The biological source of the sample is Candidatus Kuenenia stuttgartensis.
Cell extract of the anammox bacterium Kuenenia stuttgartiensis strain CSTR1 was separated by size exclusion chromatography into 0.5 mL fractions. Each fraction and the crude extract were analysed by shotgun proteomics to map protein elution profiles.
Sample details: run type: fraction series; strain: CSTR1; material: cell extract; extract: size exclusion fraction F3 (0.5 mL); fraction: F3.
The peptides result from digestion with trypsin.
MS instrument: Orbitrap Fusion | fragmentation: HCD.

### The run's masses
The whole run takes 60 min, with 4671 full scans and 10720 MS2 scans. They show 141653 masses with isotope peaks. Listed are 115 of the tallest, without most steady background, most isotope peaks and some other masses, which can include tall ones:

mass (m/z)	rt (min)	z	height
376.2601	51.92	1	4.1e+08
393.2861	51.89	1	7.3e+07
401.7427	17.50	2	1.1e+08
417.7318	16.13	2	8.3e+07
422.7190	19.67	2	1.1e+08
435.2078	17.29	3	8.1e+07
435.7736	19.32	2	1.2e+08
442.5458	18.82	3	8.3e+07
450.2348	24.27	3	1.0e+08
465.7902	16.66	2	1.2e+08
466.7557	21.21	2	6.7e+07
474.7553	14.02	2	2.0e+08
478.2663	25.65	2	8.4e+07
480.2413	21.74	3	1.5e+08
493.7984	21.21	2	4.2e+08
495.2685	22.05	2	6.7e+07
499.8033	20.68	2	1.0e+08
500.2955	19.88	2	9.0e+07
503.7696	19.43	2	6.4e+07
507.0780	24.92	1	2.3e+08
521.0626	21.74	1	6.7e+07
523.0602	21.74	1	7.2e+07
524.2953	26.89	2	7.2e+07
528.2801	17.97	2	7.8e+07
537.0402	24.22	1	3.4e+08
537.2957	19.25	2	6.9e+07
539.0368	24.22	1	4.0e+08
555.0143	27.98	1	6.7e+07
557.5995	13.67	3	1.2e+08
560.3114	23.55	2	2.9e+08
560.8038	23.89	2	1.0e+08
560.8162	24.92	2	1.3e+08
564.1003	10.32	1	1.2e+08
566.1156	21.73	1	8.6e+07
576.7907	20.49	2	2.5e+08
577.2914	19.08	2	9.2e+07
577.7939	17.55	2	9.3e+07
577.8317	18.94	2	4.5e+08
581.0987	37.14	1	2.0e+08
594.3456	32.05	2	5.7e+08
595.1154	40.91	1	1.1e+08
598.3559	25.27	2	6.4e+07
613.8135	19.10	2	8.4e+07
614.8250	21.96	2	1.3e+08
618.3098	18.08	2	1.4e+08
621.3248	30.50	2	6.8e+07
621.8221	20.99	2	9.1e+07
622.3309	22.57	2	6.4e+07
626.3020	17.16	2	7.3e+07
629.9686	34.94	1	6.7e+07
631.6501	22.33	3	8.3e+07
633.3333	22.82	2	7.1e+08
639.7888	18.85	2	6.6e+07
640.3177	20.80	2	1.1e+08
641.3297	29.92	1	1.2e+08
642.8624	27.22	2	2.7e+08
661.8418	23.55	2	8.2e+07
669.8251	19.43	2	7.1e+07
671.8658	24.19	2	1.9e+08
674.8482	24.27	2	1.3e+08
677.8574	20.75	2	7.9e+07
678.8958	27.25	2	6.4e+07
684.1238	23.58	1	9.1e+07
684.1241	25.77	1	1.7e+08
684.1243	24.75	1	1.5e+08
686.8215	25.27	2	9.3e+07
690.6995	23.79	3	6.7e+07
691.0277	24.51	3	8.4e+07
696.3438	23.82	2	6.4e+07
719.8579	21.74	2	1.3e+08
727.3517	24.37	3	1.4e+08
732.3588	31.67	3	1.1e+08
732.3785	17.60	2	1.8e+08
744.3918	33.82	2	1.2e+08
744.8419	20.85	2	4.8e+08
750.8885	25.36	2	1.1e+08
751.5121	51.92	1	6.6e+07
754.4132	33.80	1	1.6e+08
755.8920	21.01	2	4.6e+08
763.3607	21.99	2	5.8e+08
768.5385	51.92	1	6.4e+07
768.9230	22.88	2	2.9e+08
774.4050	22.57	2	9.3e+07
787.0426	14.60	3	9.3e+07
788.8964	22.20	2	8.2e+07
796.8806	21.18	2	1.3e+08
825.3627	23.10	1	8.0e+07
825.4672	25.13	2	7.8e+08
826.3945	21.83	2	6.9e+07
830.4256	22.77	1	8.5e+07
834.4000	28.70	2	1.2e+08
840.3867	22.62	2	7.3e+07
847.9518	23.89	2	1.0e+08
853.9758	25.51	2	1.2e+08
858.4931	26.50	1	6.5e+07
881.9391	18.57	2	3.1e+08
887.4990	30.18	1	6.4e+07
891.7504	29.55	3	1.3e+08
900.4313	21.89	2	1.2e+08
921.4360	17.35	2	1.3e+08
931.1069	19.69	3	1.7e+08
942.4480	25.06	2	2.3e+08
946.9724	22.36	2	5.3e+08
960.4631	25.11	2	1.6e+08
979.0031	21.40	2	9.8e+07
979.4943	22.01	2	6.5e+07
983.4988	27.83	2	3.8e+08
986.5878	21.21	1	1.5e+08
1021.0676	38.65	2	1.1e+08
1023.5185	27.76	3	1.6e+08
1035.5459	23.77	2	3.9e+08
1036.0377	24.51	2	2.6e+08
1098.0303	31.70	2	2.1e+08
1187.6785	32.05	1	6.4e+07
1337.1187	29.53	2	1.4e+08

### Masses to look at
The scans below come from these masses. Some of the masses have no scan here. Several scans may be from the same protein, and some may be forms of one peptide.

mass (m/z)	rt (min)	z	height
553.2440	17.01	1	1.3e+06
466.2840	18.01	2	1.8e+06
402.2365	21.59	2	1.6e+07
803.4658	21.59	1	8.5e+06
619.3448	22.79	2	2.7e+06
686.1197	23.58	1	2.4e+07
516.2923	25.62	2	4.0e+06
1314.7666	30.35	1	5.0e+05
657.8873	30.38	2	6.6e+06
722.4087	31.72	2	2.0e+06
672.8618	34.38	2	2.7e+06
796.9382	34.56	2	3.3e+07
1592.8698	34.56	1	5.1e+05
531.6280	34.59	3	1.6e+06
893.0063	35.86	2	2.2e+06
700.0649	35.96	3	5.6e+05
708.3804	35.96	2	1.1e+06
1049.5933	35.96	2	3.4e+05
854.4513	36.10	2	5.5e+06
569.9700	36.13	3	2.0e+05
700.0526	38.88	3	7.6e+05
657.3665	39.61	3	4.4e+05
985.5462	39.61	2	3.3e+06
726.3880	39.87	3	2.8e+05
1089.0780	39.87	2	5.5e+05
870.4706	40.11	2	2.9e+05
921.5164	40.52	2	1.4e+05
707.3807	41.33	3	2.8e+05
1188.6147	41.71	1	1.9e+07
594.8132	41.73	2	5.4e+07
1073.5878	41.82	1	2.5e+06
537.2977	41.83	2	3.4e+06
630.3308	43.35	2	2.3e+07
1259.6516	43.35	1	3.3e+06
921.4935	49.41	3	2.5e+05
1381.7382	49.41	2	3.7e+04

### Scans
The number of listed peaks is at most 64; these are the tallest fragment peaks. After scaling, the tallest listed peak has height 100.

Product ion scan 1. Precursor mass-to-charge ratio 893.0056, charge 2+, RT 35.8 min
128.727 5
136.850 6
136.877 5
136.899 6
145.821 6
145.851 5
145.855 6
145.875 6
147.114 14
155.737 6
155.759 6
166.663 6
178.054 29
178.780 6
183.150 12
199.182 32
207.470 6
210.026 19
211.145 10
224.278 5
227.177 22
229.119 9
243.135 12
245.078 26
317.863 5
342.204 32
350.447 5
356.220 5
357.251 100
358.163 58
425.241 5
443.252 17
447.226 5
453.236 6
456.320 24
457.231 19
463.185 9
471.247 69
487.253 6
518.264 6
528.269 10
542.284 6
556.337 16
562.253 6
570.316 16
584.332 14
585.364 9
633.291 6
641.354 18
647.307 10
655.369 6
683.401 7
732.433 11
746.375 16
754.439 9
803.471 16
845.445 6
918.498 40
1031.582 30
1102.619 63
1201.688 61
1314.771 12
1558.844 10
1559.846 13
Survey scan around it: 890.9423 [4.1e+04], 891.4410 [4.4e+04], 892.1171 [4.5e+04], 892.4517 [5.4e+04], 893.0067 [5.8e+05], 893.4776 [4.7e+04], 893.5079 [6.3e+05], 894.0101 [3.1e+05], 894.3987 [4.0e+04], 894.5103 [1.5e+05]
Assignment: ILDEIVALDAFEVPIK - 0.99
From: Putative hydroxylamine oxidoreductase hao (hao, Q1Q5N7, Kuenenia stuttgartiensis)
Peak assignments: 147.114 [y1+], 183.150 [internal PI-CO], 199.182 [a2+], 211.145 [internal PI], 227.177 [b2+], 229.119 [internal LD], 243.135 [internal EI], 245.078 [internal DE], 342.204 [b3+], 357.251 [y3+], 358.163 [internal LDE], 443.252 [a4+], 447.226 [internal LDAF], 453.236 [b4-H2O+], 456.320 [y4+], 457.231 [internal DEIV], 463.185 [internal DAFE], 471.247 [b4+], 556.337 [a5+], 584.332 [b5+], 585.364 [y5+], 683.401 [b6+], 732.433 [y6+], 754.439 [b7+], 803.471 [y7+], 918.498 [y8+], 1031.582 [y9+], 1102.619 [y10+], 1201.688 [y11+], 1314.771 [y12+], 1558.844 [y14+], 1559.846 [y14+ iso1]

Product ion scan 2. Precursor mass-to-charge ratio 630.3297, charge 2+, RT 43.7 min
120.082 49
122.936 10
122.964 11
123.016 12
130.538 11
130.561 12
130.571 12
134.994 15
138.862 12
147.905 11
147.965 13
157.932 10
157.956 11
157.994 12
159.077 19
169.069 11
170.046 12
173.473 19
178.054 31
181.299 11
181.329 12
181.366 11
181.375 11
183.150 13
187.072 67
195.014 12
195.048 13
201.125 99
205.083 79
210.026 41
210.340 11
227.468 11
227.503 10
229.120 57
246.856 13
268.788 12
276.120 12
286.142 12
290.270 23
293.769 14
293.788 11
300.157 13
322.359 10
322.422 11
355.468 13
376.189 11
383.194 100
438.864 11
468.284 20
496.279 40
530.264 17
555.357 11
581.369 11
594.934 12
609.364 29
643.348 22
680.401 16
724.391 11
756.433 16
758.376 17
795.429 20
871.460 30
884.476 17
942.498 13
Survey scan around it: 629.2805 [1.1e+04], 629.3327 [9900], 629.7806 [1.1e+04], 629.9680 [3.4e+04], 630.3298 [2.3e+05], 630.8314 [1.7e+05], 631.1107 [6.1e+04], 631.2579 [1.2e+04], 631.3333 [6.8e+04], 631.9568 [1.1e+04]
Assignment: DIFPLGDILADA - 0.98
From: Putative hydroxylamine oxidoreductase hao (hao, Q1Q5N7, Kuenenia stuttgartiensis)
Peak assignments: 120.082 [imm(F)], 187.072 [y2-H2O+], 201.125 [a2+], 205.083 [y2+], 229.120 [b2+], 276.120 [y3+], 286.142 [internal LGD], 300.157 [internal LAD], 376.189 [b3+], 383.194 [internal PLGD], 496.279 [internal PLGDI], 609.364 [internal PLGDIL], 643.348 [b6+], 758.376 [b7+], 871.460 [b8+], 884.476 [y9+]

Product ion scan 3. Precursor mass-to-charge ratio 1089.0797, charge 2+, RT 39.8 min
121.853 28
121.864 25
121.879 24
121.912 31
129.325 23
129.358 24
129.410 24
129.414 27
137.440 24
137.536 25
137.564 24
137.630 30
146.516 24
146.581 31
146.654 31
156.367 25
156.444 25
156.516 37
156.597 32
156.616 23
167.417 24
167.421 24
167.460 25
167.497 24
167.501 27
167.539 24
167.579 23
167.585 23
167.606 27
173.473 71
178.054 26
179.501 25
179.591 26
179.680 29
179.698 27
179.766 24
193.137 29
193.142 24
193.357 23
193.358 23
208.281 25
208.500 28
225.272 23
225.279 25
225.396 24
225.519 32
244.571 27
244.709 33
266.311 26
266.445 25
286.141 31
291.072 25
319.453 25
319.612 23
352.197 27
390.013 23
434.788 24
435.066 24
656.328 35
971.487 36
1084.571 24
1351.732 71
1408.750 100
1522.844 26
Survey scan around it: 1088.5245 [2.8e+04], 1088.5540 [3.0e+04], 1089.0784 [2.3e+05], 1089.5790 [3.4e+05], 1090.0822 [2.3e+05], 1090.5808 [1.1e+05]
Assignment: GDILADALGPGLLGEAVYSAFK - 0.85; alternatively none of these - 0.15
From: Putative hydroxylamine oxidoreductase hao (hao, Q1Q5N7, Kuenenia stuttgartiensis)
Peak assignments: 286.141 [b3+], 656.328 [b7+], 971.487 [y9+], 1084.571 [y10+], 1351.732 [y13+], 1408.750 [y14+]

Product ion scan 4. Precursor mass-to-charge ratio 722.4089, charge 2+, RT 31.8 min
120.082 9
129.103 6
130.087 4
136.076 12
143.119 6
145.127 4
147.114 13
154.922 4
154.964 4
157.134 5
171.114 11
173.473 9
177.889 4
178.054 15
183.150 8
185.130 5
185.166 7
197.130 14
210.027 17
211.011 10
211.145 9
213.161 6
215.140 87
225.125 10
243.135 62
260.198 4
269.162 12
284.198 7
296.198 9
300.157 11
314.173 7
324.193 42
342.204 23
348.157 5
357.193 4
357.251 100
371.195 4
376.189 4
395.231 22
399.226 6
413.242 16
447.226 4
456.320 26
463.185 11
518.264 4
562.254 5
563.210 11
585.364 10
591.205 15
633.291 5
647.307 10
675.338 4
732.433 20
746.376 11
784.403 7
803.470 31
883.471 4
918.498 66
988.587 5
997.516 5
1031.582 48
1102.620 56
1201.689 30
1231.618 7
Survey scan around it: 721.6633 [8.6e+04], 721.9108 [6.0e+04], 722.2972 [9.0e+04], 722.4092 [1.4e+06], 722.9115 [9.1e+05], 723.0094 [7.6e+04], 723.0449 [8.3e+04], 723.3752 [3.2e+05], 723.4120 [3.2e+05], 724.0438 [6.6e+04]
Against scan 1, this peptide measures about 341.19 Da lighter. The peaks in common include scan 1's y4+, y5+, y6+, y7+, y8+, y9+, y10+ and y11+. Shifted by that mass: scan 1's b5+ to 243.135 (b2+ here), b6+ to 342.204 (b3+ here), b7+ to 413.242 (b4+ here).
Assignment: EIVALDAFEVPIK - 0.99
From: Putative hydroxylamine oxidoreductase hao (hao, Q1Q5N7, Kuenenia stuttgartiensis)
Peak assignments: 120.082 [imm(F)], 129.103 [y1-H2O+], 130.087 [y1-NH3+], 143.119 [internal VA-CO], 147.114 [y1+], 157.134 [internal AL-CO], 171.114 [internal VA], 183.150 [internal PI-CO], 185.130 [internal AL], 185.166 [internal IV-CO], 197.130 [internal VP], 211.145 [internal PI], 213.161 [internal IV], 215.140 [a2+], 225.125 [b2-H2O+], 243.135 [b2+], 260.198 [y2+], 284.198 [internal IVA], 300.157 [internal ALD], 324.193 [b3-H2O+], 342.204 [b3+], 348.157 [internal AFE], 357.251 [y3+], 371.195 [internal ALDA], 376.189 [internal FEV], 395.231 [b4-H2O+], 399.226 [internal VALD], 413.242 [b4+], 447.226 [internal LDAF], 456.320 [y4+], 463.185 [internal DAFE], 585.364 [y5+], 732.433 [y6+], 803.470 [y7+], 918.498 [y8+], 1031.582 [y9+], 1102.620 [y10+], 1201.689 [y11+]

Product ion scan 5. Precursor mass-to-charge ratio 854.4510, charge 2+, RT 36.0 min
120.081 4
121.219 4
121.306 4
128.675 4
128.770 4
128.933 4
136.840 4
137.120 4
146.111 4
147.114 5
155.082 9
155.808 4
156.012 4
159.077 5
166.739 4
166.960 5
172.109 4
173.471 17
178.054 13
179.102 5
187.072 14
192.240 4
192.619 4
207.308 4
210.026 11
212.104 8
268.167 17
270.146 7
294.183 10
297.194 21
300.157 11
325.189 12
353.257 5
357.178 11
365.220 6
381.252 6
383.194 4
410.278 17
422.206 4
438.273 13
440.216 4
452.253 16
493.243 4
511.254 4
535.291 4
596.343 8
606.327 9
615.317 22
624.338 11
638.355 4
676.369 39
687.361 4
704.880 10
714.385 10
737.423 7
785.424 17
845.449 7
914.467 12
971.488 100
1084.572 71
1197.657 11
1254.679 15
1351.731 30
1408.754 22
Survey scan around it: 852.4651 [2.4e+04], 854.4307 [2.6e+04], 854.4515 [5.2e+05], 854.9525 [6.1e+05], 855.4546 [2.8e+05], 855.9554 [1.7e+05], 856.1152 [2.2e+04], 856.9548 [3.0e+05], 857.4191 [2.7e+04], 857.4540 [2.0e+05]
Compared with scan 3, this peptide measures about 469.26 Da lighter. Recurring here: that scan's y9+, y10+, y13+ and y14+. Moved by the same mass: scan 3's b7+ to 187.072 (b2+ here).
Assignment: DALGPGLLGEAVYSAFK - 0.99
From: Putative hydroxylamine oxidoreductase hao (hao, Q1Q5N7, Kuenenia stuttgartiensis)
Peak assignments: 120.081 [imm(F)], 147.114 [y1+], 155.082 [internal GP], 159.077 [a2+], 187.072 [b2+], 212.104 [internal GPG], 268.167 [internal LGP], 294.183 [y2+], 300.157 [b3+], 325.189 [internal LGPG], 357.178 [b4+], 365.220 [y3+], 381.252 [internal PGLL], 438.273 [internal PGLLG], 452.253 [y4+], 493.243 [b6-H2O+], 511.254 [b6+], 596.343 [a7+], 606.327 [b7-H2O+], 615.317 [y5+], 624.338 [b7+], 676.369 [y13++], 704.880 [y14++], 714.385 [y6+], 737.423 [b8+], 785.424 [y7+], 845.449 [precursor-H2O++], 914.467 [y8+], 971.488 [y9+], 1084.572 [y10+], 1197.657 [y11+], 1254.679 [y12+], 1351.731 [y13+], 1408.754 [y14+]

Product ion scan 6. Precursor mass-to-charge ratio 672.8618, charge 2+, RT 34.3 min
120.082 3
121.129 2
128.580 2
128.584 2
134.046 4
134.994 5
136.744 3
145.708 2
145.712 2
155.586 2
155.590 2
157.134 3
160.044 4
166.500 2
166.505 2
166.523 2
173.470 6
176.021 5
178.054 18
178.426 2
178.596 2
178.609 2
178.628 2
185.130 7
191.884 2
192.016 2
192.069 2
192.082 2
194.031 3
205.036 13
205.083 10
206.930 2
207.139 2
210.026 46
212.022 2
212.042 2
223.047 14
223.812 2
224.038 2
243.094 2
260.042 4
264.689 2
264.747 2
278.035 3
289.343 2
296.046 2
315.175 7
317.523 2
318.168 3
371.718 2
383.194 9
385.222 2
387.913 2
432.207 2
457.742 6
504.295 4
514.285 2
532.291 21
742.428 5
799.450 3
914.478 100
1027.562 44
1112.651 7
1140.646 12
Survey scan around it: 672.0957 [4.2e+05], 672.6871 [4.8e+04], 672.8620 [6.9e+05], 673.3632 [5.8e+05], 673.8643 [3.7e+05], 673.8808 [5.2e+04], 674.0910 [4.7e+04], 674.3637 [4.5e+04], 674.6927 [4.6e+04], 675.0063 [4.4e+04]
Assignment: RDIFPLGDILAD - 0.99
From: Putative hydroxylamine oxidoreductase hao (hao, Q1Q5N7, Kuenenia stuttgartiensis)
Peak assignments: 120.082 [imm(F)], 134.046 [y1+], 157.134 [internal LA-CO], 185.130 [internal LA], 205.083 [y2+], 318.168 [y3+], 371.718 [b6++], 383.194 [internal PLGD], 385.222 [b3+], 457.742 [b8++], 504.295 [a4+], 514.285 [b9++], 532.291 [b4+], 742.428 [b6+], 799.450 [b7+], 914.478 [b8+], 1027.562 [b9+], 1112.651 [a10+], 1140.646 [b10+]

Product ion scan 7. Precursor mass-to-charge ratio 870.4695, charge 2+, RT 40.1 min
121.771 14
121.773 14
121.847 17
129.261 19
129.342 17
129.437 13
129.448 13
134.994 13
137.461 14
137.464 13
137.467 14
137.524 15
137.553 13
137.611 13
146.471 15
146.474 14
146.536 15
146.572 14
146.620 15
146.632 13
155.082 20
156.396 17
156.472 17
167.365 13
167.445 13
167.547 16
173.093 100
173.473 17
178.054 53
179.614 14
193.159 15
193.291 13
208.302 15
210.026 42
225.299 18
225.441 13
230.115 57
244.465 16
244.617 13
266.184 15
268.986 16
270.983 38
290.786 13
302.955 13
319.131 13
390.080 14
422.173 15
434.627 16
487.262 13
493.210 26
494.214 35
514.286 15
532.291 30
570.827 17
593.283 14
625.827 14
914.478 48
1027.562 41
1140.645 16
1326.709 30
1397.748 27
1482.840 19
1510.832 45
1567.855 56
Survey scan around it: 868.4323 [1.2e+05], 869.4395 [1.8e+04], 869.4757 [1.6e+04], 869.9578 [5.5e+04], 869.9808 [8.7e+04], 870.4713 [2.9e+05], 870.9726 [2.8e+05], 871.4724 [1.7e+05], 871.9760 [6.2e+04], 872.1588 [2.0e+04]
Against scan 6, this peptide measures about 395.22 Da heavier. Shared peaks include scan 6's b4+, b8+, b9+, b9++ and b10+.
Assignment: RDIFPLGDILADALGPG - 0.99
From: Putative hydroxylamine oxidoreductase hao (hao, Q1Q5N7, Kuenenia stuttgartiensis)
Peak assignments: 155.082 [y2-H2O+], 173.093 [y2+], 230.115 [y3+], 514.286 [b9++], 532.291 [b4+], 570.827 [b10++], 914.478 [b8+], 1027.562 [b9+], 1140.645 [b10+], 1326.709 [b12+], 1397.748 [b13+], 1482.840 [a14+], 1510.832 [b14+], 1567.855 [b15+]

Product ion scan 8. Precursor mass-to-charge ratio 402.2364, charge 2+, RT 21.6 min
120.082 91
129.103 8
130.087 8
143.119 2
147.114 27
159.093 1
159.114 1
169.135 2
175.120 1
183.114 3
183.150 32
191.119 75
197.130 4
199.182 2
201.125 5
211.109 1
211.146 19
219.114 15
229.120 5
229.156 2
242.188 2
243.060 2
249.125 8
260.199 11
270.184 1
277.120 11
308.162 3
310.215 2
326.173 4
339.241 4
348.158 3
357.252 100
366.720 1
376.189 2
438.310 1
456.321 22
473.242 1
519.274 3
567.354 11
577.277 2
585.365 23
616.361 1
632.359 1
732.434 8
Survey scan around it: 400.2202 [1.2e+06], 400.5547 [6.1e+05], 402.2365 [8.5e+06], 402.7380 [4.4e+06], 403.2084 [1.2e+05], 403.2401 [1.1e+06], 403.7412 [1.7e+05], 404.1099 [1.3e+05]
Compared with scan 4, the neutral mass is about 640.35 Da lighter. The peaks in common include that scan's y1+, y2+, y3+, y4+, y5+ and y6+.
Assignment: AFEVPIK - 0.99
From: Putative hydroxylamine oxidoreductase hao (hao, Q1Q5N7, Kuenenia stuttgartiensis)
Peak assignments: 120.082 [imm(F)], 129.103 [y1-H2O+], 130.087 [y1-NH3+], 147.114 [y1+], 169.135 [internal VP-CO], 183.150 [internal PI-CO], 191.119 [a2+], 197.130 [internal VP], 201.125 [internal EV-CO], 211.109 [internal EV-H2O], 211.146 [internal PI], 219.114 [b2+], 229.120 [internal EV], 242.188 [y2-H2O+], 249.125 [internal FE-CO], 260.199 [y2+], 277.120 [internal FE], 308.162 [internal EVP-H2O], 310.215 [internal VPI], 326.173 [internal EVP], 339.241 [y3-H2O+], 348.158 [b3+], 357.252 [y3+], 366.720 [y6++], 376.189 [internal FEV], 438.310 [y4-H2O+], 456.321 [y4+], 473.242 [internal FEVP], 567.354 [y5-H2O+], 585.365 [y5+], 732.434 [y6+]

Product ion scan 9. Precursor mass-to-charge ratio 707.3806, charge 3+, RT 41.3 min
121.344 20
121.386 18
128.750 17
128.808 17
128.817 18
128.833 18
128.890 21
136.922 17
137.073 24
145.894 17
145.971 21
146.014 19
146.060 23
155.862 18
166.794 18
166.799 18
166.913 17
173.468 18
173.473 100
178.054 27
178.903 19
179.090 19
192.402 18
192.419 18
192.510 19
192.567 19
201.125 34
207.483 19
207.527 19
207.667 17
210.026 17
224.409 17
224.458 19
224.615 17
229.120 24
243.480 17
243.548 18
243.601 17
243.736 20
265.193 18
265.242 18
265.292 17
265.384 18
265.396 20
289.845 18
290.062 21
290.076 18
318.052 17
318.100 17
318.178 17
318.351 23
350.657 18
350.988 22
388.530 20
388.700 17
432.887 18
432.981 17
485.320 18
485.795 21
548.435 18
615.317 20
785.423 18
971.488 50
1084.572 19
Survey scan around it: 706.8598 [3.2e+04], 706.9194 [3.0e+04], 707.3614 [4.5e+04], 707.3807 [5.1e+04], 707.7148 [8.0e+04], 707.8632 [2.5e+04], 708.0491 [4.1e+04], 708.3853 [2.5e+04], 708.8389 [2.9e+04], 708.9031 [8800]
Relative to scan 3, this peptide measures about 57.02 Da lighter. The peaks in common include that scan's y9+ and y10+. Shifted by that mass: scan 3's b3+ to 229.120 (b2+ here).
Assignment: DILADALGPGLLGEAVYSAFK - 0.85; alternatively none of these - 0.15
From: Putative hydroxylamine oxidoreductase hao (hao, Q1Q5N7, Kuenenia stuttgartiensis)
Peak assignments: 201.125 [a2+], 229.120 [b2+], 615.317 [y5+], 785.423 [y7+], 971.488 [y9+], 1084.572 [y10+]

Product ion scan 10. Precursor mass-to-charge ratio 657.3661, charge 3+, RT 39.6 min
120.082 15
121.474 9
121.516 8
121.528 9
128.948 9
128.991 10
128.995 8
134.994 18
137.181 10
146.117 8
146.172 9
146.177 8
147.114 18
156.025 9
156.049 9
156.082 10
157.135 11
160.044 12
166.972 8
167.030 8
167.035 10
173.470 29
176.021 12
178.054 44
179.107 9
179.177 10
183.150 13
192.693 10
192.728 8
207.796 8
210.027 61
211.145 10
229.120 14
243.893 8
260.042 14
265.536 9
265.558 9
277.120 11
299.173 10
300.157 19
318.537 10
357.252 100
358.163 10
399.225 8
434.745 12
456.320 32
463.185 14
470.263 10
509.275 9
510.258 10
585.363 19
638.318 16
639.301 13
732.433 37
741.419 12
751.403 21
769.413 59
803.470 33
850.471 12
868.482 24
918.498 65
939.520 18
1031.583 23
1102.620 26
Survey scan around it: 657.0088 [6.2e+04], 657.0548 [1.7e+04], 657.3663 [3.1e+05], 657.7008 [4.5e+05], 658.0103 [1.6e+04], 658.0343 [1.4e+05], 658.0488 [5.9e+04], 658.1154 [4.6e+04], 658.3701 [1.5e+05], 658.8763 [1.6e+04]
Against scan 1, this peptide measures about 185.08 Da heavier. Recurring here: scan 1's y3+, y4+, y5+, y6+, y7+, y8+, y9+ and y10+. Moved by the same mass: scan 1's b5+ to 769.413 (b7+ here), b6+ to 868.482 (b8+ here), b7+ to 939.520 (b9+ here).
Assignment: QGILDEIVALDAFEVPIK - 0.99
From: Putative hydroxylamine oxidoreductase hao (hao, Q1Q5N7, Kuenenia stuttgartiensis)
Peak assignments: 120.082 [imm(F)], 147.114 [y1+], 183.150 [internal PI-CO], 211.145 [internal PI], 229.120 [internal LD], 277.120 [internal FE], 299.173 [b3+], 300.157 [internal ALD], 357.252 [y3+], 358.163 [internal LDE], 399.225 [internal GILD], 456.320 [y4+], 463.185 [internal DAFE], 509.275 [b5-H2O+], 510.258 [b5-NH3+], 585.363 [y5+], 638.318 [b6-H2O+], 639.301 [b6-NH3+], 732.433 [y6+], 741.419 [a7+], 751.403 [b7-H2O+], 769.413 [b7+], 803.470 [y7+], 850.471 [b8-H2O+], 868.482 [b8+], 918.498 [y8+], 939.520 [b9+], 1031.583 [y9+], 1102.620 [y10+]

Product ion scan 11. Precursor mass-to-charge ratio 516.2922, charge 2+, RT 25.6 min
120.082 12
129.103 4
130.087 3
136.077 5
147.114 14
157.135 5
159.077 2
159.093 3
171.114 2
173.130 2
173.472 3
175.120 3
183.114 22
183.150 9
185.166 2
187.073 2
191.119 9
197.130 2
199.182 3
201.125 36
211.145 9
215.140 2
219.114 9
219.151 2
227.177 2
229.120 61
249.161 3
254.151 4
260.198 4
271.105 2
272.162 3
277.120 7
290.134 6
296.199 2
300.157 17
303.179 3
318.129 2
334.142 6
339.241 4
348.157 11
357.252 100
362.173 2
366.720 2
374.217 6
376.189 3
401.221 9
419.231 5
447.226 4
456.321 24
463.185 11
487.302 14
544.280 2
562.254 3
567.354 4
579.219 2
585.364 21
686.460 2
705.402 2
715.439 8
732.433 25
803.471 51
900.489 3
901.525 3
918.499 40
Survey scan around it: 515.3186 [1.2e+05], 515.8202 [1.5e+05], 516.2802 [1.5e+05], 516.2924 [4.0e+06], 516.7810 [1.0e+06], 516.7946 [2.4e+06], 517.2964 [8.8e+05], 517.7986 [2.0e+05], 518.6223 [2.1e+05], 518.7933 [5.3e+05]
Relative to scan 8, this peptide measures about 228.11 Da heavier. Shared peaks include that scan's y1+, y2+, y3+, y4+, y5+, y6+ and y6++. Shifted by that mass: that scan's b2+ to 447.226 (b4+ here).
Assignment: LDAFEVPIK - 0.99
From: Putative hydroxylamine oxidoreductase hao (hao, Q1Q5N7, Kuenenia stuttgartiensis)
Peak assignments: 120.082 [imm(F)], 129.103 [y1-H2O+], 130.087 [y1-NH3+], 147.114 [y1+], 159.077 [internal DA-CO], 183.150 [internal PI-CO], 187.073 [internal DA], 191.119 [internal AF-CO], 197.130 [internal VP], 201.125 [a2+], 211.145 [internal PI], 219.114 [internal AF], 229.120 [b2+], 260.198 [y2+], 272.162 [a3+], 277.120 [internal FE], 300.157 [b3+], 334.142 [internal DAF], 339.241 [y3-H2O+], 348.157 [internal AFE], 357.252 [y3+], 366.720 [y6++], 376.189 [internal FEV], 419.231 [a4+], 447.226 [b4+], 456.321 [y4+], 463.185 [internal DAFE], 567.354 [y5-H2O+], 585.364 [y5+], 732.433 [y6+], 803.471 [y7+], 900.489 [y8-H2O+], 918.499 [y8+]

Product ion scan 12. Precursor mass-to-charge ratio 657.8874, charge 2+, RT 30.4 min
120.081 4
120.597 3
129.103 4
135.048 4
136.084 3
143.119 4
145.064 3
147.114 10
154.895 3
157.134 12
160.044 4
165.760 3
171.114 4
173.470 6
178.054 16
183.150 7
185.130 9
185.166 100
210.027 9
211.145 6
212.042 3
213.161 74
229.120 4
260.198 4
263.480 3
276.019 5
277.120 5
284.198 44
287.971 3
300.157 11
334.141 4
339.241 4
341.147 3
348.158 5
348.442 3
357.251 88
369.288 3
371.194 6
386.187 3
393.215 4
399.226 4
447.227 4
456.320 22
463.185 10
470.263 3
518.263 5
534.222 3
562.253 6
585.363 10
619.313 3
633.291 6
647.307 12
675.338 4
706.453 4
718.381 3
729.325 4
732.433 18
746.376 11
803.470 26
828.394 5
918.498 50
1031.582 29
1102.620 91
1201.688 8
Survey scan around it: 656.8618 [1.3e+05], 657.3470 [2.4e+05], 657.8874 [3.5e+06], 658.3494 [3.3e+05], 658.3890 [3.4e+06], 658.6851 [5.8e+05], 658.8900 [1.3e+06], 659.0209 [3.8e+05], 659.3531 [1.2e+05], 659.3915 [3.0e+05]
Compared with scan 4, this peptide measures about 129.04 Da lighter. Shared peaks include that scan's y4+, y5+, y6+, y7+, y8+, y9+, y10+ and y11+. Shifted by that mass: that scan's b3+ to 213.161 (b2+ here), b4+ to 284.198 (b3+ here).
Assignment: IVALDAFEVPIK - 0.99
From: Putative hydroxylamine oxidoreductase hao (hao, Q1Q5N7, Kuenenia stuttgartiensis)
Peak assignments: 120.081 [imm(F)], 129.103 [y1-H2O+], 143.119 [internal VA-CO], 147.114 [y1+], 157.134 [internal AL-CO], 171.114 [internal VA], 183.150 [internal PI-CO], 185.130 [internal AL], 185.166 [a2+], 211.145 [internal PI], 213.161 [b2+], 229.120 [internal LD], 260.198 [y2+], 277.120 [internal FE], 284.198 [b3+], 300.157 [internal ALD], 334.141 [internal DAF], 339.241 [y3-H2O+], 348.158 [internal AFE], 357.251 [y3+], 371.194 [internal ALDA], 399.226 [internal VALD], 447.227 [internal LDAF], 456.320 [y4+], 463.185 [internal DAFE], 585.363 [y5+], 732.433 [y6+], 803.470 [y7+], 918.498 [y8+], 1031.582 [y9+], 1102.620 [y10+], 1201.688 [y11+]

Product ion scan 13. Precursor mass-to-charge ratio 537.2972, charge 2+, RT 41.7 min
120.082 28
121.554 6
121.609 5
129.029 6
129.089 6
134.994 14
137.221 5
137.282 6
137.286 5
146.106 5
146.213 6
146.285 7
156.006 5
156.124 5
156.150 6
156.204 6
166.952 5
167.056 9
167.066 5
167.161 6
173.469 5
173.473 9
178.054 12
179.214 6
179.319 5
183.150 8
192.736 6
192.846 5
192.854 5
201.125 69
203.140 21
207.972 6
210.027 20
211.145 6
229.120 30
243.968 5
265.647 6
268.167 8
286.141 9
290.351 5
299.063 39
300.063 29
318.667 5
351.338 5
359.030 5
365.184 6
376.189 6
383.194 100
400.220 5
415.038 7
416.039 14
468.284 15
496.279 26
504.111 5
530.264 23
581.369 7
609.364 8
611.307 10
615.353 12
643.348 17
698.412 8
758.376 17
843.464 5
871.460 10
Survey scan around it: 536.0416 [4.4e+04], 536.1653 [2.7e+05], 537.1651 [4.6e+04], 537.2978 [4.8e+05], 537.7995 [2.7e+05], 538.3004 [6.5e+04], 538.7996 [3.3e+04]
Against scan 2, the neutral mass is about 186.07 Da lighter. Shared peaks include that scan's b2+, b3+, b6+, b7+ and b8+. Moved by the same mass: scan 2's y9+ to 698.412 (y7+ here).
Assignment: DIFPLGDILA - 0.98
From: Putative hydroxylamine oxidoreductase hao (hao, Q1Q5N7, Kuenenia stuttgartiensis)
Peak assignments: 120.082 [imm(F)], 201.125 [a2+], 203.140 [y2+], 229.120 [b2+], 268.167 [internal PLG], 286.141 [internal LGD], 376.189 [b3+], 383.194 [internal PLGD], 496.279 [internal PLGDI], 609.364 [internal PLGDIL], 615.353 [a6+], 643.348 [b6+], 698.412 [y7+], 758.376 [b7+], 843.464 [a8+], 871.460 [b8+]

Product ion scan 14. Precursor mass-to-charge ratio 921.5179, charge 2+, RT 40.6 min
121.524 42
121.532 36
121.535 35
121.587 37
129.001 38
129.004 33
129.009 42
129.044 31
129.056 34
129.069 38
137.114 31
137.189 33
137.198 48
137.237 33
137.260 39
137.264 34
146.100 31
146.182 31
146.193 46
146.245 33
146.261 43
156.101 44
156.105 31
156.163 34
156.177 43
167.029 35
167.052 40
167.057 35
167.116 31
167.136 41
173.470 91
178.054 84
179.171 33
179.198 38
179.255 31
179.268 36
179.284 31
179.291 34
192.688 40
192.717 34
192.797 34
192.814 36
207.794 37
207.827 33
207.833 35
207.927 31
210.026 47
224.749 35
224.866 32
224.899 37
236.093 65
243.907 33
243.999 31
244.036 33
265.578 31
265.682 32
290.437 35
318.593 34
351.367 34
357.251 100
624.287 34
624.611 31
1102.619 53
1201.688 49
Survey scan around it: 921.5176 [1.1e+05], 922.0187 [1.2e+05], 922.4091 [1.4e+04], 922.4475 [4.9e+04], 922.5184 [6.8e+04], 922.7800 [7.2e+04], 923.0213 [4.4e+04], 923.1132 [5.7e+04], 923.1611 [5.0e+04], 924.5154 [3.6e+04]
Compared with scan 1, this peptide measures about 57.02 Da heavier. Shared peaks include that scan's y3+, y10+ and y11+.
Assignment: GILDEIVALDAFEVPIK - 0.50; alternatively none of these - 0.50
From: Putative hydroxylamine oxidoreductase hao (hao, Q1Q5N7, Kuenenia stuttgartiensis), if the peptide is right
Peak assignments: 357.251 [y3+], 1102.619 [y10+], 1201.688 [y11+]

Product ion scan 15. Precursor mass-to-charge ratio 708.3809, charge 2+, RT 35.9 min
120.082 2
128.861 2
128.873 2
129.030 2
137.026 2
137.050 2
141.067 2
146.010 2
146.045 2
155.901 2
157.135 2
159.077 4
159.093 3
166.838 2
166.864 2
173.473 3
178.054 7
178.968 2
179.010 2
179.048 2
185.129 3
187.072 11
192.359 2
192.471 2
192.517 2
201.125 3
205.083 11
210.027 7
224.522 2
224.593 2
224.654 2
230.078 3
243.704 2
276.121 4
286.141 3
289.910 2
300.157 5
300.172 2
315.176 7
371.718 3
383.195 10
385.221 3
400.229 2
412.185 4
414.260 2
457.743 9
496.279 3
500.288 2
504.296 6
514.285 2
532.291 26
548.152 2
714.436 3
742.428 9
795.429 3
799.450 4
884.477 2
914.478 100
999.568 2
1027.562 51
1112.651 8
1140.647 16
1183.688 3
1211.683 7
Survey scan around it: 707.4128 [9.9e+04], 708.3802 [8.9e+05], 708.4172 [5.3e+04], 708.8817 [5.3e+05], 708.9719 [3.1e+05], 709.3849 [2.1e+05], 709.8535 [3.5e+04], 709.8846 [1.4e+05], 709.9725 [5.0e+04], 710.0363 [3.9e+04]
Relative to scan 6, the neutral mass is about 71.04 Da heavier. The peaks in common include that scan's b6+, b6++, b7+, b8+, b8++, b9+, b9++ and b10+. Moved by the same mass: that scan's y1+ to 205.083 (y2+ here), y2+ to 276.121 (y3+ here).
Assignment: RDIFPLGDILADA - 0.99
From: Putative hydroxylamine oxidoreductase hao (hao, Q1Q5N7, Kuenenia stuttgartiensis)
Peak assignments: 120.082 [imm(F)], 157.135 [internal LA-CO], 185.129 [internal LA], 187.072 [y2-H2O+], 205.083 [y2+], 276.121 [y3+], 286.141 [internal LGD], 300.157 [internal LAD], 371.718 [b6++], 383.195 [internal PLGD], 385.221 [b3+], 400.229 [b7++], 457.743 [b8++], 496.279 [internal PLGDI], 504.296 [a4+], 514.285 [b9++], 532.291 [b4+], 714.436 [a6+], 742.428 [b6+], 799.450 [b7+], 884.477 [y9+], 914.478 [b8+], 999.568 [a9+], 1027.562 [b9+], 1112.651 [a10+], 1140.647 [b10+], 1183.688 [a11+], 1211.683 [b11+]

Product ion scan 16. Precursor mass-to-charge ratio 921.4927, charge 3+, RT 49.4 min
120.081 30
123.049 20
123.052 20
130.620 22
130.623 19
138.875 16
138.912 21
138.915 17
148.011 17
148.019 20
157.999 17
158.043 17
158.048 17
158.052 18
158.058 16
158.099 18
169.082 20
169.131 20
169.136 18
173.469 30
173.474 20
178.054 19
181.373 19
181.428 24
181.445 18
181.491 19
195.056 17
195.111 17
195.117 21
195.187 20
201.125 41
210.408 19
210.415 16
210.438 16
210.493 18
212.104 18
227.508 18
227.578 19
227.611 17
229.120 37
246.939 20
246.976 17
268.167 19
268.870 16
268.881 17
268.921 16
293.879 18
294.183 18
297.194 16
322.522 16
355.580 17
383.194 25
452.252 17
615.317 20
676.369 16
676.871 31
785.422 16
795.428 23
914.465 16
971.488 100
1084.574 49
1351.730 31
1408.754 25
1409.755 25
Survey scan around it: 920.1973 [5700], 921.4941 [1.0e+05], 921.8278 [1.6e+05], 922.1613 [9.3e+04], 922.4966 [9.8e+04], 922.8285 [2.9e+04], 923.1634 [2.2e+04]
Against scan 3, the neutral mass is about 585.31 Da heavier. Recurring here: scan 3's y9+, y10+, y13+ and y14+.
Assignment: DIFPLGDILADALGPGLLGEAVYSAFK - 0.90
From: Putative hydroxylamine oxidoreductase hao (hao, Q1Q5N7, Kuenenia stuttgartiensis)
Peak assignments: 120.081 [imm(F)], 201.125 [a2+], 212.104 [internal GPG], 229.120 [b2+], 268.167 [internal PLG], 294.183 [y2+], 383.194 [internal PLGD], 452.252 [y4+], 615.317 [y5+], 676.369 [y13++], 785.422 [y7+], 914.465 [y8+], 971.488 [y9+], 1084.574 [y10+], 1351.730 [y13+], 1408.754 [y14+], 1409.755 [y14+ iso1]

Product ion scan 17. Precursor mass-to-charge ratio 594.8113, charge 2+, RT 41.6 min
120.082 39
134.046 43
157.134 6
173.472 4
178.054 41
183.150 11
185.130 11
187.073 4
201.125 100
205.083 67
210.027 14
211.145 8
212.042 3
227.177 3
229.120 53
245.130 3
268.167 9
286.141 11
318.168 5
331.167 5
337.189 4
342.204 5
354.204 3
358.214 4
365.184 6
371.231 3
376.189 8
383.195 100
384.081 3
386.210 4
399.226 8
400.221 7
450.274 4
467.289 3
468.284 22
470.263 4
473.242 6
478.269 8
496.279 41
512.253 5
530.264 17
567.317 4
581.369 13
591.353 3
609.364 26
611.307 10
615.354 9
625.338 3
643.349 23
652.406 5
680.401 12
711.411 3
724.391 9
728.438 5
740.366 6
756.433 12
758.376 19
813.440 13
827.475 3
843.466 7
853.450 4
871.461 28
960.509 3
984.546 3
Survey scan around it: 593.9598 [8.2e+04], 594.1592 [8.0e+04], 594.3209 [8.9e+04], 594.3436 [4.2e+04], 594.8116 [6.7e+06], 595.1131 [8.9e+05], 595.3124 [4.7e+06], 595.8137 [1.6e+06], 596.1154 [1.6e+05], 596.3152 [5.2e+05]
Relative to scan 2, the neutral mass is about 71.04 Da lighter. Recurring here: that scan's b2+, b3+, b6+, b7+ and b8+. Shifted by that mass: scan 2's y2+ to 134.046 (y1+ here), y3+ to 205.083 (y2+ here), y9+ to 813.440 (y8+ here).
Assignment: DIFPLGDILAD - 0.95
From: Putative hydroxylamine oxidoreductase hao (hao, Q1Q5N7, Kuenenia stuttgartiensis)
Peak assignments: 120.082 [imm(F)], 134.046 [y1+], 157.134 [internal LA-CO], 183.150 [internal PL-CO], 185.130 [internal LA], 187.073 [y2-H2O+], 201.125 [a2+], 205.083 [y2+], 211.145 [internal PL], 227.177 [internal IL], 229.120 [b2+], 245.130 [internal FP], 268.167 [internal PLG], 286.141 [internal LGD], 318.168 [y3+], 342.204 [internal DIL], 358.214 [internal IFP], 376.189 [b3+], 383.195 [internal PLGD], 399.226 [internal LGDI], 473.242 [b4+], 496.279 [internal PLGDI], 609.364 [internal PLGDIL], 615.354 [a6+], 625.338 [b6-H2O+], 643.349 [b6+], 740.366 [b7-H2O+], 758.376 [b7+], 813.440 [y8+], 843.466 [a8+], 853.450 [b8-H2O+], 871.461 [b8+], 960.509 [y9+], 984.546 [b9+]

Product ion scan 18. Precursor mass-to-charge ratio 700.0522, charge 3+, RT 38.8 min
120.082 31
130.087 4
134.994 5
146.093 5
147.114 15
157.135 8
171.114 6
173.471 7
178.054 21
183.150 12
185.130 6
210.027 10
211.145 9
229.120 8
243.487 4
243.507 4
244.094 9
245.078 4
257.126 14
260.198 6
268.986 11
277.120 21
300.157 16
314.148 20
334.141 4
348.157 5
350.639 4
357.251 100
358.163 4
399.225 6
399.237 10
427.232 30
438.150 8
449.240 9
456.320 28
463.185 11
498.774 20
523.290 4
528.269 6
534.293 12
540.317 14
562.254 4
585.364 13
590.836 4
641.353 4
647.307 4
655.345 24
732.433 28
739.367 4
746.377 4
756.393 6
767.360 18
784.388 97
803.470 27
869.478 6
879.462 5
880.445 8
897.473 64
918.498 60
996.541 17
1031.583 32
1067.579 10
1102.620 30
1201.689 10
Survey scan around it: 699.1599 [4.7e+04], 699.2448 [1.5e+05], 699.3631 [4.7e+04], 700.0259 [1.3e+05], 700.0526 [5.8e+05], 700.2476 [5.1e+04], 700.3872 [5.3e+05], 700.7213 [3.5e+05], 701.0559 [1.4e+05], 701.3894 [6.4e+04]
Compared with scan 10, the neutral mass is about 128.06 Da heavier. Shared peaks include scan 10's y3+, y4+, y5+, y6+, y7+, y8+, y9+ and y10+. Moved by the same mass: scan 10's b3+ to 427.232 (b4+ here), b7+ to 897.473 (b8+ here), b8+ to 996.541 (b9+ here), b9+ to 1067.579 (b10+ here).
Assignment: [Carbamidomethyl]-AQGILDEIVALDAFEVPIK - 0.60; alternatively none of these - 0.40
From: Putative hydroxylamine oxidoreductase hao (hao, Q1Q5N7, Kuenenia stuttgartiensis), if the peptide is right
Peak assignments: 120.082 [imm(F)], 130.087 [y1-NH3+], 147.114 [y1+], 157.135 [internal AL-CO], 171.114 [internal GI], 183.150 [internal PI-CO], 185.130 [internal AL], 211.145 [internal PI], 229.120 [internal LD], 245.078 [internal DE], 257.126 [b2+], 260.198 [y2+], 277.120 [internal FE], 300.157 [internal ALD], 314.148 [b3+], 334.141 [internal DAF], 348.157 [internal AFE], 357.251 [y3+], 358.163 [internal LDE], 399.225 [internal GILD], 399.237 [a4+], 427.232 [b4+], 456.320 [y4+], 463.185 [internal DAFE], 523.290 [b5-NH3+], 540.317 [b5+], 585.364 [y5+], 655.345 [b6+], 732.433 [y6+], 756.393 [a7+], 767.360 [b7-NH3+], 784.388 [b7+], 803.470 [y7+], 869.478 [a8+], 879.462 [b8-H2O+], 880.445 [b8-NH3+], 897.473 [b8+], 918.498 [y8+], 996.541 [b9+], 1031.583 [y9+], 1067.579 [b10+], 1102.620 [y10+], 1201.689 [y11+]

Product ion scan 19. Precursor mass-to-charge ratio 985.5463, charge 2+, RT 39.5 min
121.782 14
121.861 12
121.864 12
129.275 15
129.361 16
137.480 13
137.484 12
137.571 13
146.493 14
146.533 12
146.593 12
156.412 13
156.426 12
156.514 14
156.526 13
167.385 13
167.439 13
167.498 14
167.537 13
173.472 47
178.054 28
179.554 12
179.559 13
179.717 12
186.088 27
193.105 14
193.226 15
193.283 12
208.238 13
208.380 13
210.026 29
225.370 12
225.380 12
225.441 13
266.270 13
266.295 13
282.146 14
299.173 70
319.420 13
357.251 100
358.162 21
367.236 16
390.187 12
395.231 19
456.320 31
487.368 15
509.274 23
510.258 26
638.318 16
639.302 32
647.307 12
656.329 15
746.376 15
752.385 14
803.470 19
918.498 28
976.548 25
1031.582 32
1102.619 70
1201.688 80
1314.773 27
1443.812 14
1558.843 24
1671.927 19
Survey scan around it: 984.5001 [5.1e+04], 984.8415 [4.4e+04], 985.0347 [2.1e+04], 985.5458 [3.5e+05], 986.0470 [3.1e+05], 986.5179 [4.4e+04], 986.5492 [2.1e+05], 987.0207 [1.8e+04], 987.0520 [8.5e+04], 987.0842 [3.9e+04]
The same neutral mass as scan 10, in a different charge state and at about the same time. Shared peaks include scan 10's b3+, y3+, y4+, y7+, y8+, y9+ and y10+.
Assignment: QGILDEIVALDAFEVPIK - 0.99
From: Putative hydroxylamine oxidoreductase hao (hao, Q1Q5N7, Kuenenia stuttgartiensis)
Peak assignments: 186.088 [b2+], 282.146 [b3-NH3+], 299.173 [b3+], 357.251 [y3+], 358.162 [internal LDE], 395.231 [b4-NH3+], 456.320 [y4+], 509.274 [b5-H2O+], 510.258 [b5-NH3+], 638.318 [b6-H2O+], 639.302 [b6-NH3+], 656.329 [b6+], 752.385 [b7-NH3+], 803.470 [y7+], 918.498 [y8+], 976.548 [precursor-H2O++], 1031.582 [y9+], 1102.619 [y10+], 1201.688 [y11+], 1314.773 [y12+], 1443.812 [y13+], 1558.843 [y14+], 1671.927 [y15+]

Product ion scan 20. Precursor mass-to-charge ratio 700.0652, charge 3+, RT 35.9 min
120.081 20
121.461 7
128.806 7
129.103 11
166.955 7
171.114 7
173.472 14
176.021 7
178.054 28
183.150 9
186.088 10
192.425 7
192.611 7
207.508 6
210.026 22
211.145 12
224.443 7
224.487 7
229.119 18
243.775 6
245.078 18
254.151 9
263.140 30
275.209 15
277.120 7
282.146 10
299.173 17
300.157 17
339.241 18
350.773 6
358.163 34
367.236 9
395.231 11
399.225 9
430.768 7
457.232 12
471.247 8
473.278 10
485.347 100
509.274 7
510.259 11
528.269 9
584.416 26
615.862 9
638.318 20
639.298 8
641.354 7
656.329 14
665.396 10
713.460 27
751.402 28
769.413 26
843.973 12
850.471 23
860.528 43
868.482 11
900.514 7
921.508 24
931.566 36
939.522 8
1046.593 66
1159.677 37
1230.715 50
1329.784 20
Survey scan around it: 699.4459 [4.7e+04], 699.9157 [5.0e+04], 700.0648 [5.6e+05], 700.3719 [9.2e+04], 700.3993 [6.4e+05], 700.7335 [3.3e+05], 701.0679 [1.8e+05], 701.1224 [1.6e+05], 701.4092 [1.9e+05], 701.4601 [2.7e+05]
Relative to scan 19, this peptide measures about 128.10 Da heavier. The peaks in common include scan 19's b2+, b3+ and b6+. Moved by the same mass: scan 19's y3+ to 485.347 (y4+ here), y4+ to 584.416 (y5+ here), y7+ to 931.566 (y8+ here), y8+ to 1046.593 (y9+ here), y9+ to 1159.677 (y10+ here).
Assignment: QGILDEIVALDAFEVPIKK - 0.99
From: Putative hydroxylamine oxidoreductase hao (hao, Q1Q5N7, Kuenenia stuttgartiensis)
Peak assignments: 120.081 [imm(F)], 129.103 [y1-H2O+], 171.114 [internal GI], 183.150 [internal PI-CO], 186.088 [b2+], 211.145 [internal PI], 229.119 [internal LD], 245.078 [internal DE], 275.209 [y2+], 277.120 [internal FE], 282.146 [b3-NH3+], 299.173 [b3+], 300.157 [internal ALD], 339.241 [internal PIK], 358.163 [internal LDE], 395.231 [b4-NH3+], 399.225 [internal GILD], 430.768 [y7++], 457.232 [internal DEIV], 471.247 [internal ILDE], 485.347 [y4+], 509.274 [b5-H2O+], 510.259 [b5-NH3+], 584.416 [y5+], 615.862 [y11++], 638.318 [b6-H2O+], 639.298 [b6-NH3+], 656.329 [b6+], 665.396 [y12++], 713.460 [y6+], 751.402 [b7-H2O+], 769.413 [b7+], 843.973 [y15++], 850.471 [b8-H2O+], 860.528 [y7+], 868.482 [b8+], 900.514 [y16++], 921.508 [b9-H2O+], 931.566 [y8+], 939.522 [b9+], 1046.593 [y9+], 1159.677 [y10+], 1230.715 [y11+], 1329.784 [y12+]

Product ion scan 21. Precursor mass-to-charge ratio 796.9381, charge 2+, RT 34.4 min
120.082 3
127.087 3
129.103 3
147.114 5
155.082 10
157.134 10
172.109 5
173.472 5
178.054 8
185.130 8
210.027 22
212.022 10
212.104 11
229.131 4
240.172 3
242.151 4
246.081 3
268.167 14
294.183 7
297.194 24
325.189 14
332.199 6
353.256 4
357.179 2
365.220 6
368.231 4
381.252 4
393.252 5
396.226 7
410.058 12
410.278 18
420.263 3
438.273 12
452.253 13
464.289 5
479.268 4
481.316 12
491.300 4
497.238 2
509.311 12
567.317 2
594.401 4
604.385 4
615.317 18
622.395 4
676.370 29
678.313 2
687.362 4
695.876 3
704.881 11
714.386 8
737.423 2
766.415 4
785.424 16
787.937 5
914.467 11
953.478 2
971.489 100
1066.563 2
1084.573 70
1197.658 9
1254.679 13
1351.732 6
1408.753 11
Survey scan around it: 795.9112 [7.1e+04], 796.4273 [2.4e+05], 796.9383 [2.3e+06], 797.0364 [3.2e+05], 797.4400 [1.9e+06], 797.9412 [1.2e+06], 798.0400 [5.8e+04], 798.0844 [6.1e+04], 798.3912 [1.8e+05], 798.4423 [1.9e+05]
Relative to scan 5, this peptide measures about 115.03 Da lighter. Recurring here: scan 5's y9+, y10+, y11+, y12+, y13+, y13++, y14+ and y14++. Moved by the same mass: scan 5's b3+ to 185.130 (b2+ here), b4+ to 242.151 (b3+ here), b6+ to 396.226 (b5+ here), b7+ to 509.311 (b6+ here), b8+ to 622.395 (b7+ here).
Assignment: ALGPGLLGEAVYSAFK - 0.99
From: Putative hydroxylamine oxidoreductase hao (hao, Q1Q5N7, Kuenenia stuttgartiensis)
Peak assignments: 120.082 [imm(F)], 127.087 [internal GP-CO], 129.103 [y1-H2O+], 147.114 [y1+], 155.082 [internal GP], 157.134 [a2+], 185.130 [b2+], 212.104 [internal GPG], 242.151 [b3+], 268.167 [internal LGP], 294.183 [y2+], 325.189 [internal LGPG], 357.179 [internal GEAV], 365.220 [y3+], 368.231 [a5+], 381.252 [internal PGLL], 396.226 [b5+], 438.273 [internal PGLLG], 452.253 [y4+], 481.316 [a6+], 491.300 [b6-H2O+], 509.311 [b6+], 567.317 [internal PGLLGE], 594.401 [a7+], 604.385 [b7-H2O+], 615.317 [y5+], 622.395 [b7+], 676.370 [y13++], 695.876 [y14-H2O++], 704.881 [y14++], 714.386 [y6+], 785.424 [y7+], 787.937 [precursor-H2O++], 914.467 [y8+], 953.478 [y9-H2O+], 971.489 [y9+], 1066.563 [y10-H2O+], 1084.573 [y10+], 1197.658 [y11+], 1254.679 [y12+], 1351.732 [y13+], 1408.753 [y14+]

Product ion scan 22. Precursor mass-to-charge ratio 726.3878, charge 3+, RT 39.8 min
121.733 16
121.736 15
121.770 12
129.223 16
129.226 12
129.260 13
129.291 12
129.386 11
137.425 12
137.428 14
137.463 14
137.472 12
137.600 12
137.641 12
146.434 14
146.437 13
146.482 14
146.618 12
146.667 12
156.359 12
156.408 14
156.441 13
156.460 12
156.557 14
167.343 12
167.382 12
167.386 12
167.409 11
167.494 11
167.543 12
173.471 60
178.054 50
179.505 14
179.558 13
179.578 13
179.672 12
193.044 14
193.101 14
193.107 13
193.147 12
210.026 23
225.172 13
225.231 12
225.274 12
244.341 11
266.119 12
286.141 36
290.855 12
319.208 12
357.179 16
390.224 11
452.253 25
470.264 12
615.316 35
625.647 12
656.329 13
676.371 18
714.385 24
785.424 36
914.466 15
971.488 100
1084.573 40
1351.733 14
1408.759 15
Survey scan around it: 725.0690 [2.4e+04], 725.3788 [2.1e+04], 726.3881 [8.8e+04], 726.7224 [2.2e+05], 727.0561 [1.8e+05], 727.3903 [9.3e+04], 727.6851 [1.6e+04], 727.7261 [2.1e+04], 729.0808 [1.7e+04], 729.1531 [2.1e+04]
The same neutral mass as scan 3, in a different charge state and at about the same time. Recurring here: scan 3's b3+, b7+, y9+, y10+, y13+ and y14+.
Assignment: GDILADALGPGLLGEAVYSAFK - 0.99
From: Putative hydroxylamine oxidoreductase hao (hao, Q1Q5N7, Kuenenia stuttgartiensis)
Peak assignments: 286.141 [b3+], 357.179 [internal DALG], 452.253 [y4+], 470.264 [b5+], 615.316 [y5+], 656.329 [b7+], 676.371 [y13++], 714.385 [y6+], 785.424 [y7+], 914.466 [y8+], 971.488 [y9+], 1084.573 [y10+], 1351.733 [y13+], 1408.759 [y14+]

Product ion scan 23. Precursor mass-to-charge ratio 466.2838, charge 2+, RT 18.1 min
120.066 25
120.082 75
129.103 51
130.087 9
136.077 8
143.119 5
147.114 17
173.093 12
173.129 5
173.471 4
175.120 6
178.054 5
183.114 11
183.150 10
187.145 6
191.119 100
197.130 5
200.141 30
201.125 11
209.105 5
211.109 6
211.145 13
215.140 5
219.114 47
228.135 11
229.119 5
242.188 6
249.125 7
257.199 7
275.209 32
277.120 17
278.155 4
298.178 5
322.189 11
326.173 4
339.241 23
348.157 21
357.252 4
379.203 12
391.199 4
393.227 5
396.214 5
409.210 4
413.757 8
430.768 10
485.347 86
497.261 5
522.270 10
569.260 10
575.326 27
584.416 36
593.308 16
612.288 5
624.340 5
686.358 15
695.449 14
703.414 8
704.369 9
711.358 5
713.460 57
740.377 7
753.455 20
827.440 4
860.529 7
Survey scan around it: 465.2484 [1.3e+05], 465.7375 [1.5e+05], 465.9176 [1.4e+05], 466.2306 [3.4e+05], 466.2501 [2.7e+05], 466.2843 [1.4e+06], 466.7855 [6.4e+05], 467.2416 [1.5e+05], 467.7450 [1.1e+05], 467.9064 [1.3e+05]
Relative to scan 8, the neutral mass is about 128.09 Da heavier. The peaks in common include that scan's b2+, b3+ and y1+. Moved by the same mass, divided by the ion's charge: that scan's y3+ to 485.347 (y4+ here), y4+ to 584.416 (y5+ here), y5+ to 713.460 (y6+ here), y6+ to 860.529 (y7+ here), y6++ to 430.768 (y7++ here).
Assignment: AFEVPIKK - 0.99
From: Putative hydroxylamine oxidoreductase hao (hao, Q1Q5N7, Kuenenia stuttgartiensis)
Peak assignments: 120.082 [imm(F)], 129.103 [y1-H2O+], 130.087 [y1-NH3+], 147.114 [y1+], 183.150 [internal PI-CO], 191.119 [a2+], 197.130 [internal VP], 201.125 [internal EV-CO], 211.109 [internal EV-H2O], 211.145 [internal PI], 219.114 [b2+], 229.119 [internal EV], 242.188 [internal IK], 249.125 [internal FE-CO], 257.199 [y2-H2O+], 275.209 [y2+], 277.120 [internal FE], 326.173 [internal EVP], 339.241 [internal PIK], 348.157 [b3+], 430.768 [y7++], 485.347 [y4+], 584.416 [y5+], 695.449 [y6-H2O+], 713.460 [y6+], 860.529 [y7+]

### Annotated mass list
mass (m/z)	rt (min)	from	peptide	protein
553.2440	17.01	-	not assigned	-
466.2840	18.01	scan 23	AFEVPIKK	hao
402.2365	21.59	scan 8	AFEVPIK	hao
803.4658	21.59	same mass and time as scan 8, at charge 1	AFEVPIK	hao
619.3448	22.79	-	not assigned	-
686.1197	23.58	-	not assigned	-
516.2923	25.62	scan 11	LDAFEVPIK	hao
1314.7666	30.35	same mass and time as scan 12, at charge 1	IVALDAFEVPIK	hao
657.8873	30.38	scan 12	IVALDAFEVPIK	hao
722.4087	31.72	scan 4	EIVALDAFEVPIK	hao
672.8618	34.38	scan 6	RDIFPLGDILAD	hao
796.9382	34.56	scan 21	ALGPGLLGEAVYSAFK	hao
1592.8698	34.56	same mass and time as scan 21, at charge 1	ALGPGLLGEAVYSAFK	hao
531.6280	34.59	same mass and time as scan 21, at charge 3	ALGPGLLGEAVYSAFK	hao
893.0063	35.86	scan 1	ILDEIVALDAFEVPIK	hao
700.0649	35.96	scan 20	QGILDEIVALDAFEVPIKK	hao
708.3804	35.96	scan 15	RDIFPLGDILADA	hao
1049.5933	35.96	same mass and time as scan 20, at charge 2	QGILDEIVALDAFEVPIKK	hao
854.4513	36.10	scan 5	DALGPGLLGEAVYSAFK	hao
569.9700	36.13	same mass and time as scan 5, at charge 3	DALGPGLLGEAVYSAFK	hao
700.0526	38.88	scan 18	[Carbamidomethyl]-AQGILDEIVALDAFEVPIK (uncertain)	hao, if the peptide is right
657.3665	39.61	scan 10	QGILDEIVALDAFEVPIK	hao
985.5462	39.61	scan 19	QGILDEIVALDAFEVPIK	hao
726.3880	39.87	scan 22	GDILADALGPGLLGEAVYSAFK	hao
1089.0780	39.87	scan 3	GDILADALGPGLLGEAVYSAFK	hao
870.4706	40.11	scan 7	RDIFPLGDILADALGPG	hao
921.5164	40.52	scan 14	GILDEIVALDAFEVPIK (uncertain)	hao, if the peptide is right
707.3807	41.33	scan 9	DILADALGPGLLGEAVYSAFK	hao
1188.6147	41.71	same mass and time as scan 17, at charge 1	DIFPLGDILAD	hao
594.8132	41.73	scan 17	DIFPLGDILAD	hao
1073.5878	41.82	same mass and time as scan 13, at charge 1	DIFPLGDILA	hao
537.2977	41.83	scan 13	DIFPLGDILA	hao
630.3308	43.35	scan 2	DIFPLGDILADA	hao
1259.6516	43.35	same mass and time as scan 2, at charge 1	DIFPLGDILADA	hao
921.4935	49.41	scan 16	DIFPLGDILADALGPGLLGEAVYSAFK	hao
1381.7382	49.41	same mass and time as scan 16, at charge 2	DIFPLGDILADALGPGLLGEAVYSAFK	hao

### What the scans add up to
- Scans 1, 2, 3, 4, 5, 6, 7, 8, 9, 10, 11, 12, 13, 15, 16, 17, 19, 20, 21, 22 and 23: 19 peptides of Putative hydroxylamine oxidoreductase hao (hao, Q1Q5N7, Kuenenia stuttgartiensis). These scans cover residues 412-458 of its 584 residues. Scans 14 and 18 may belong here too.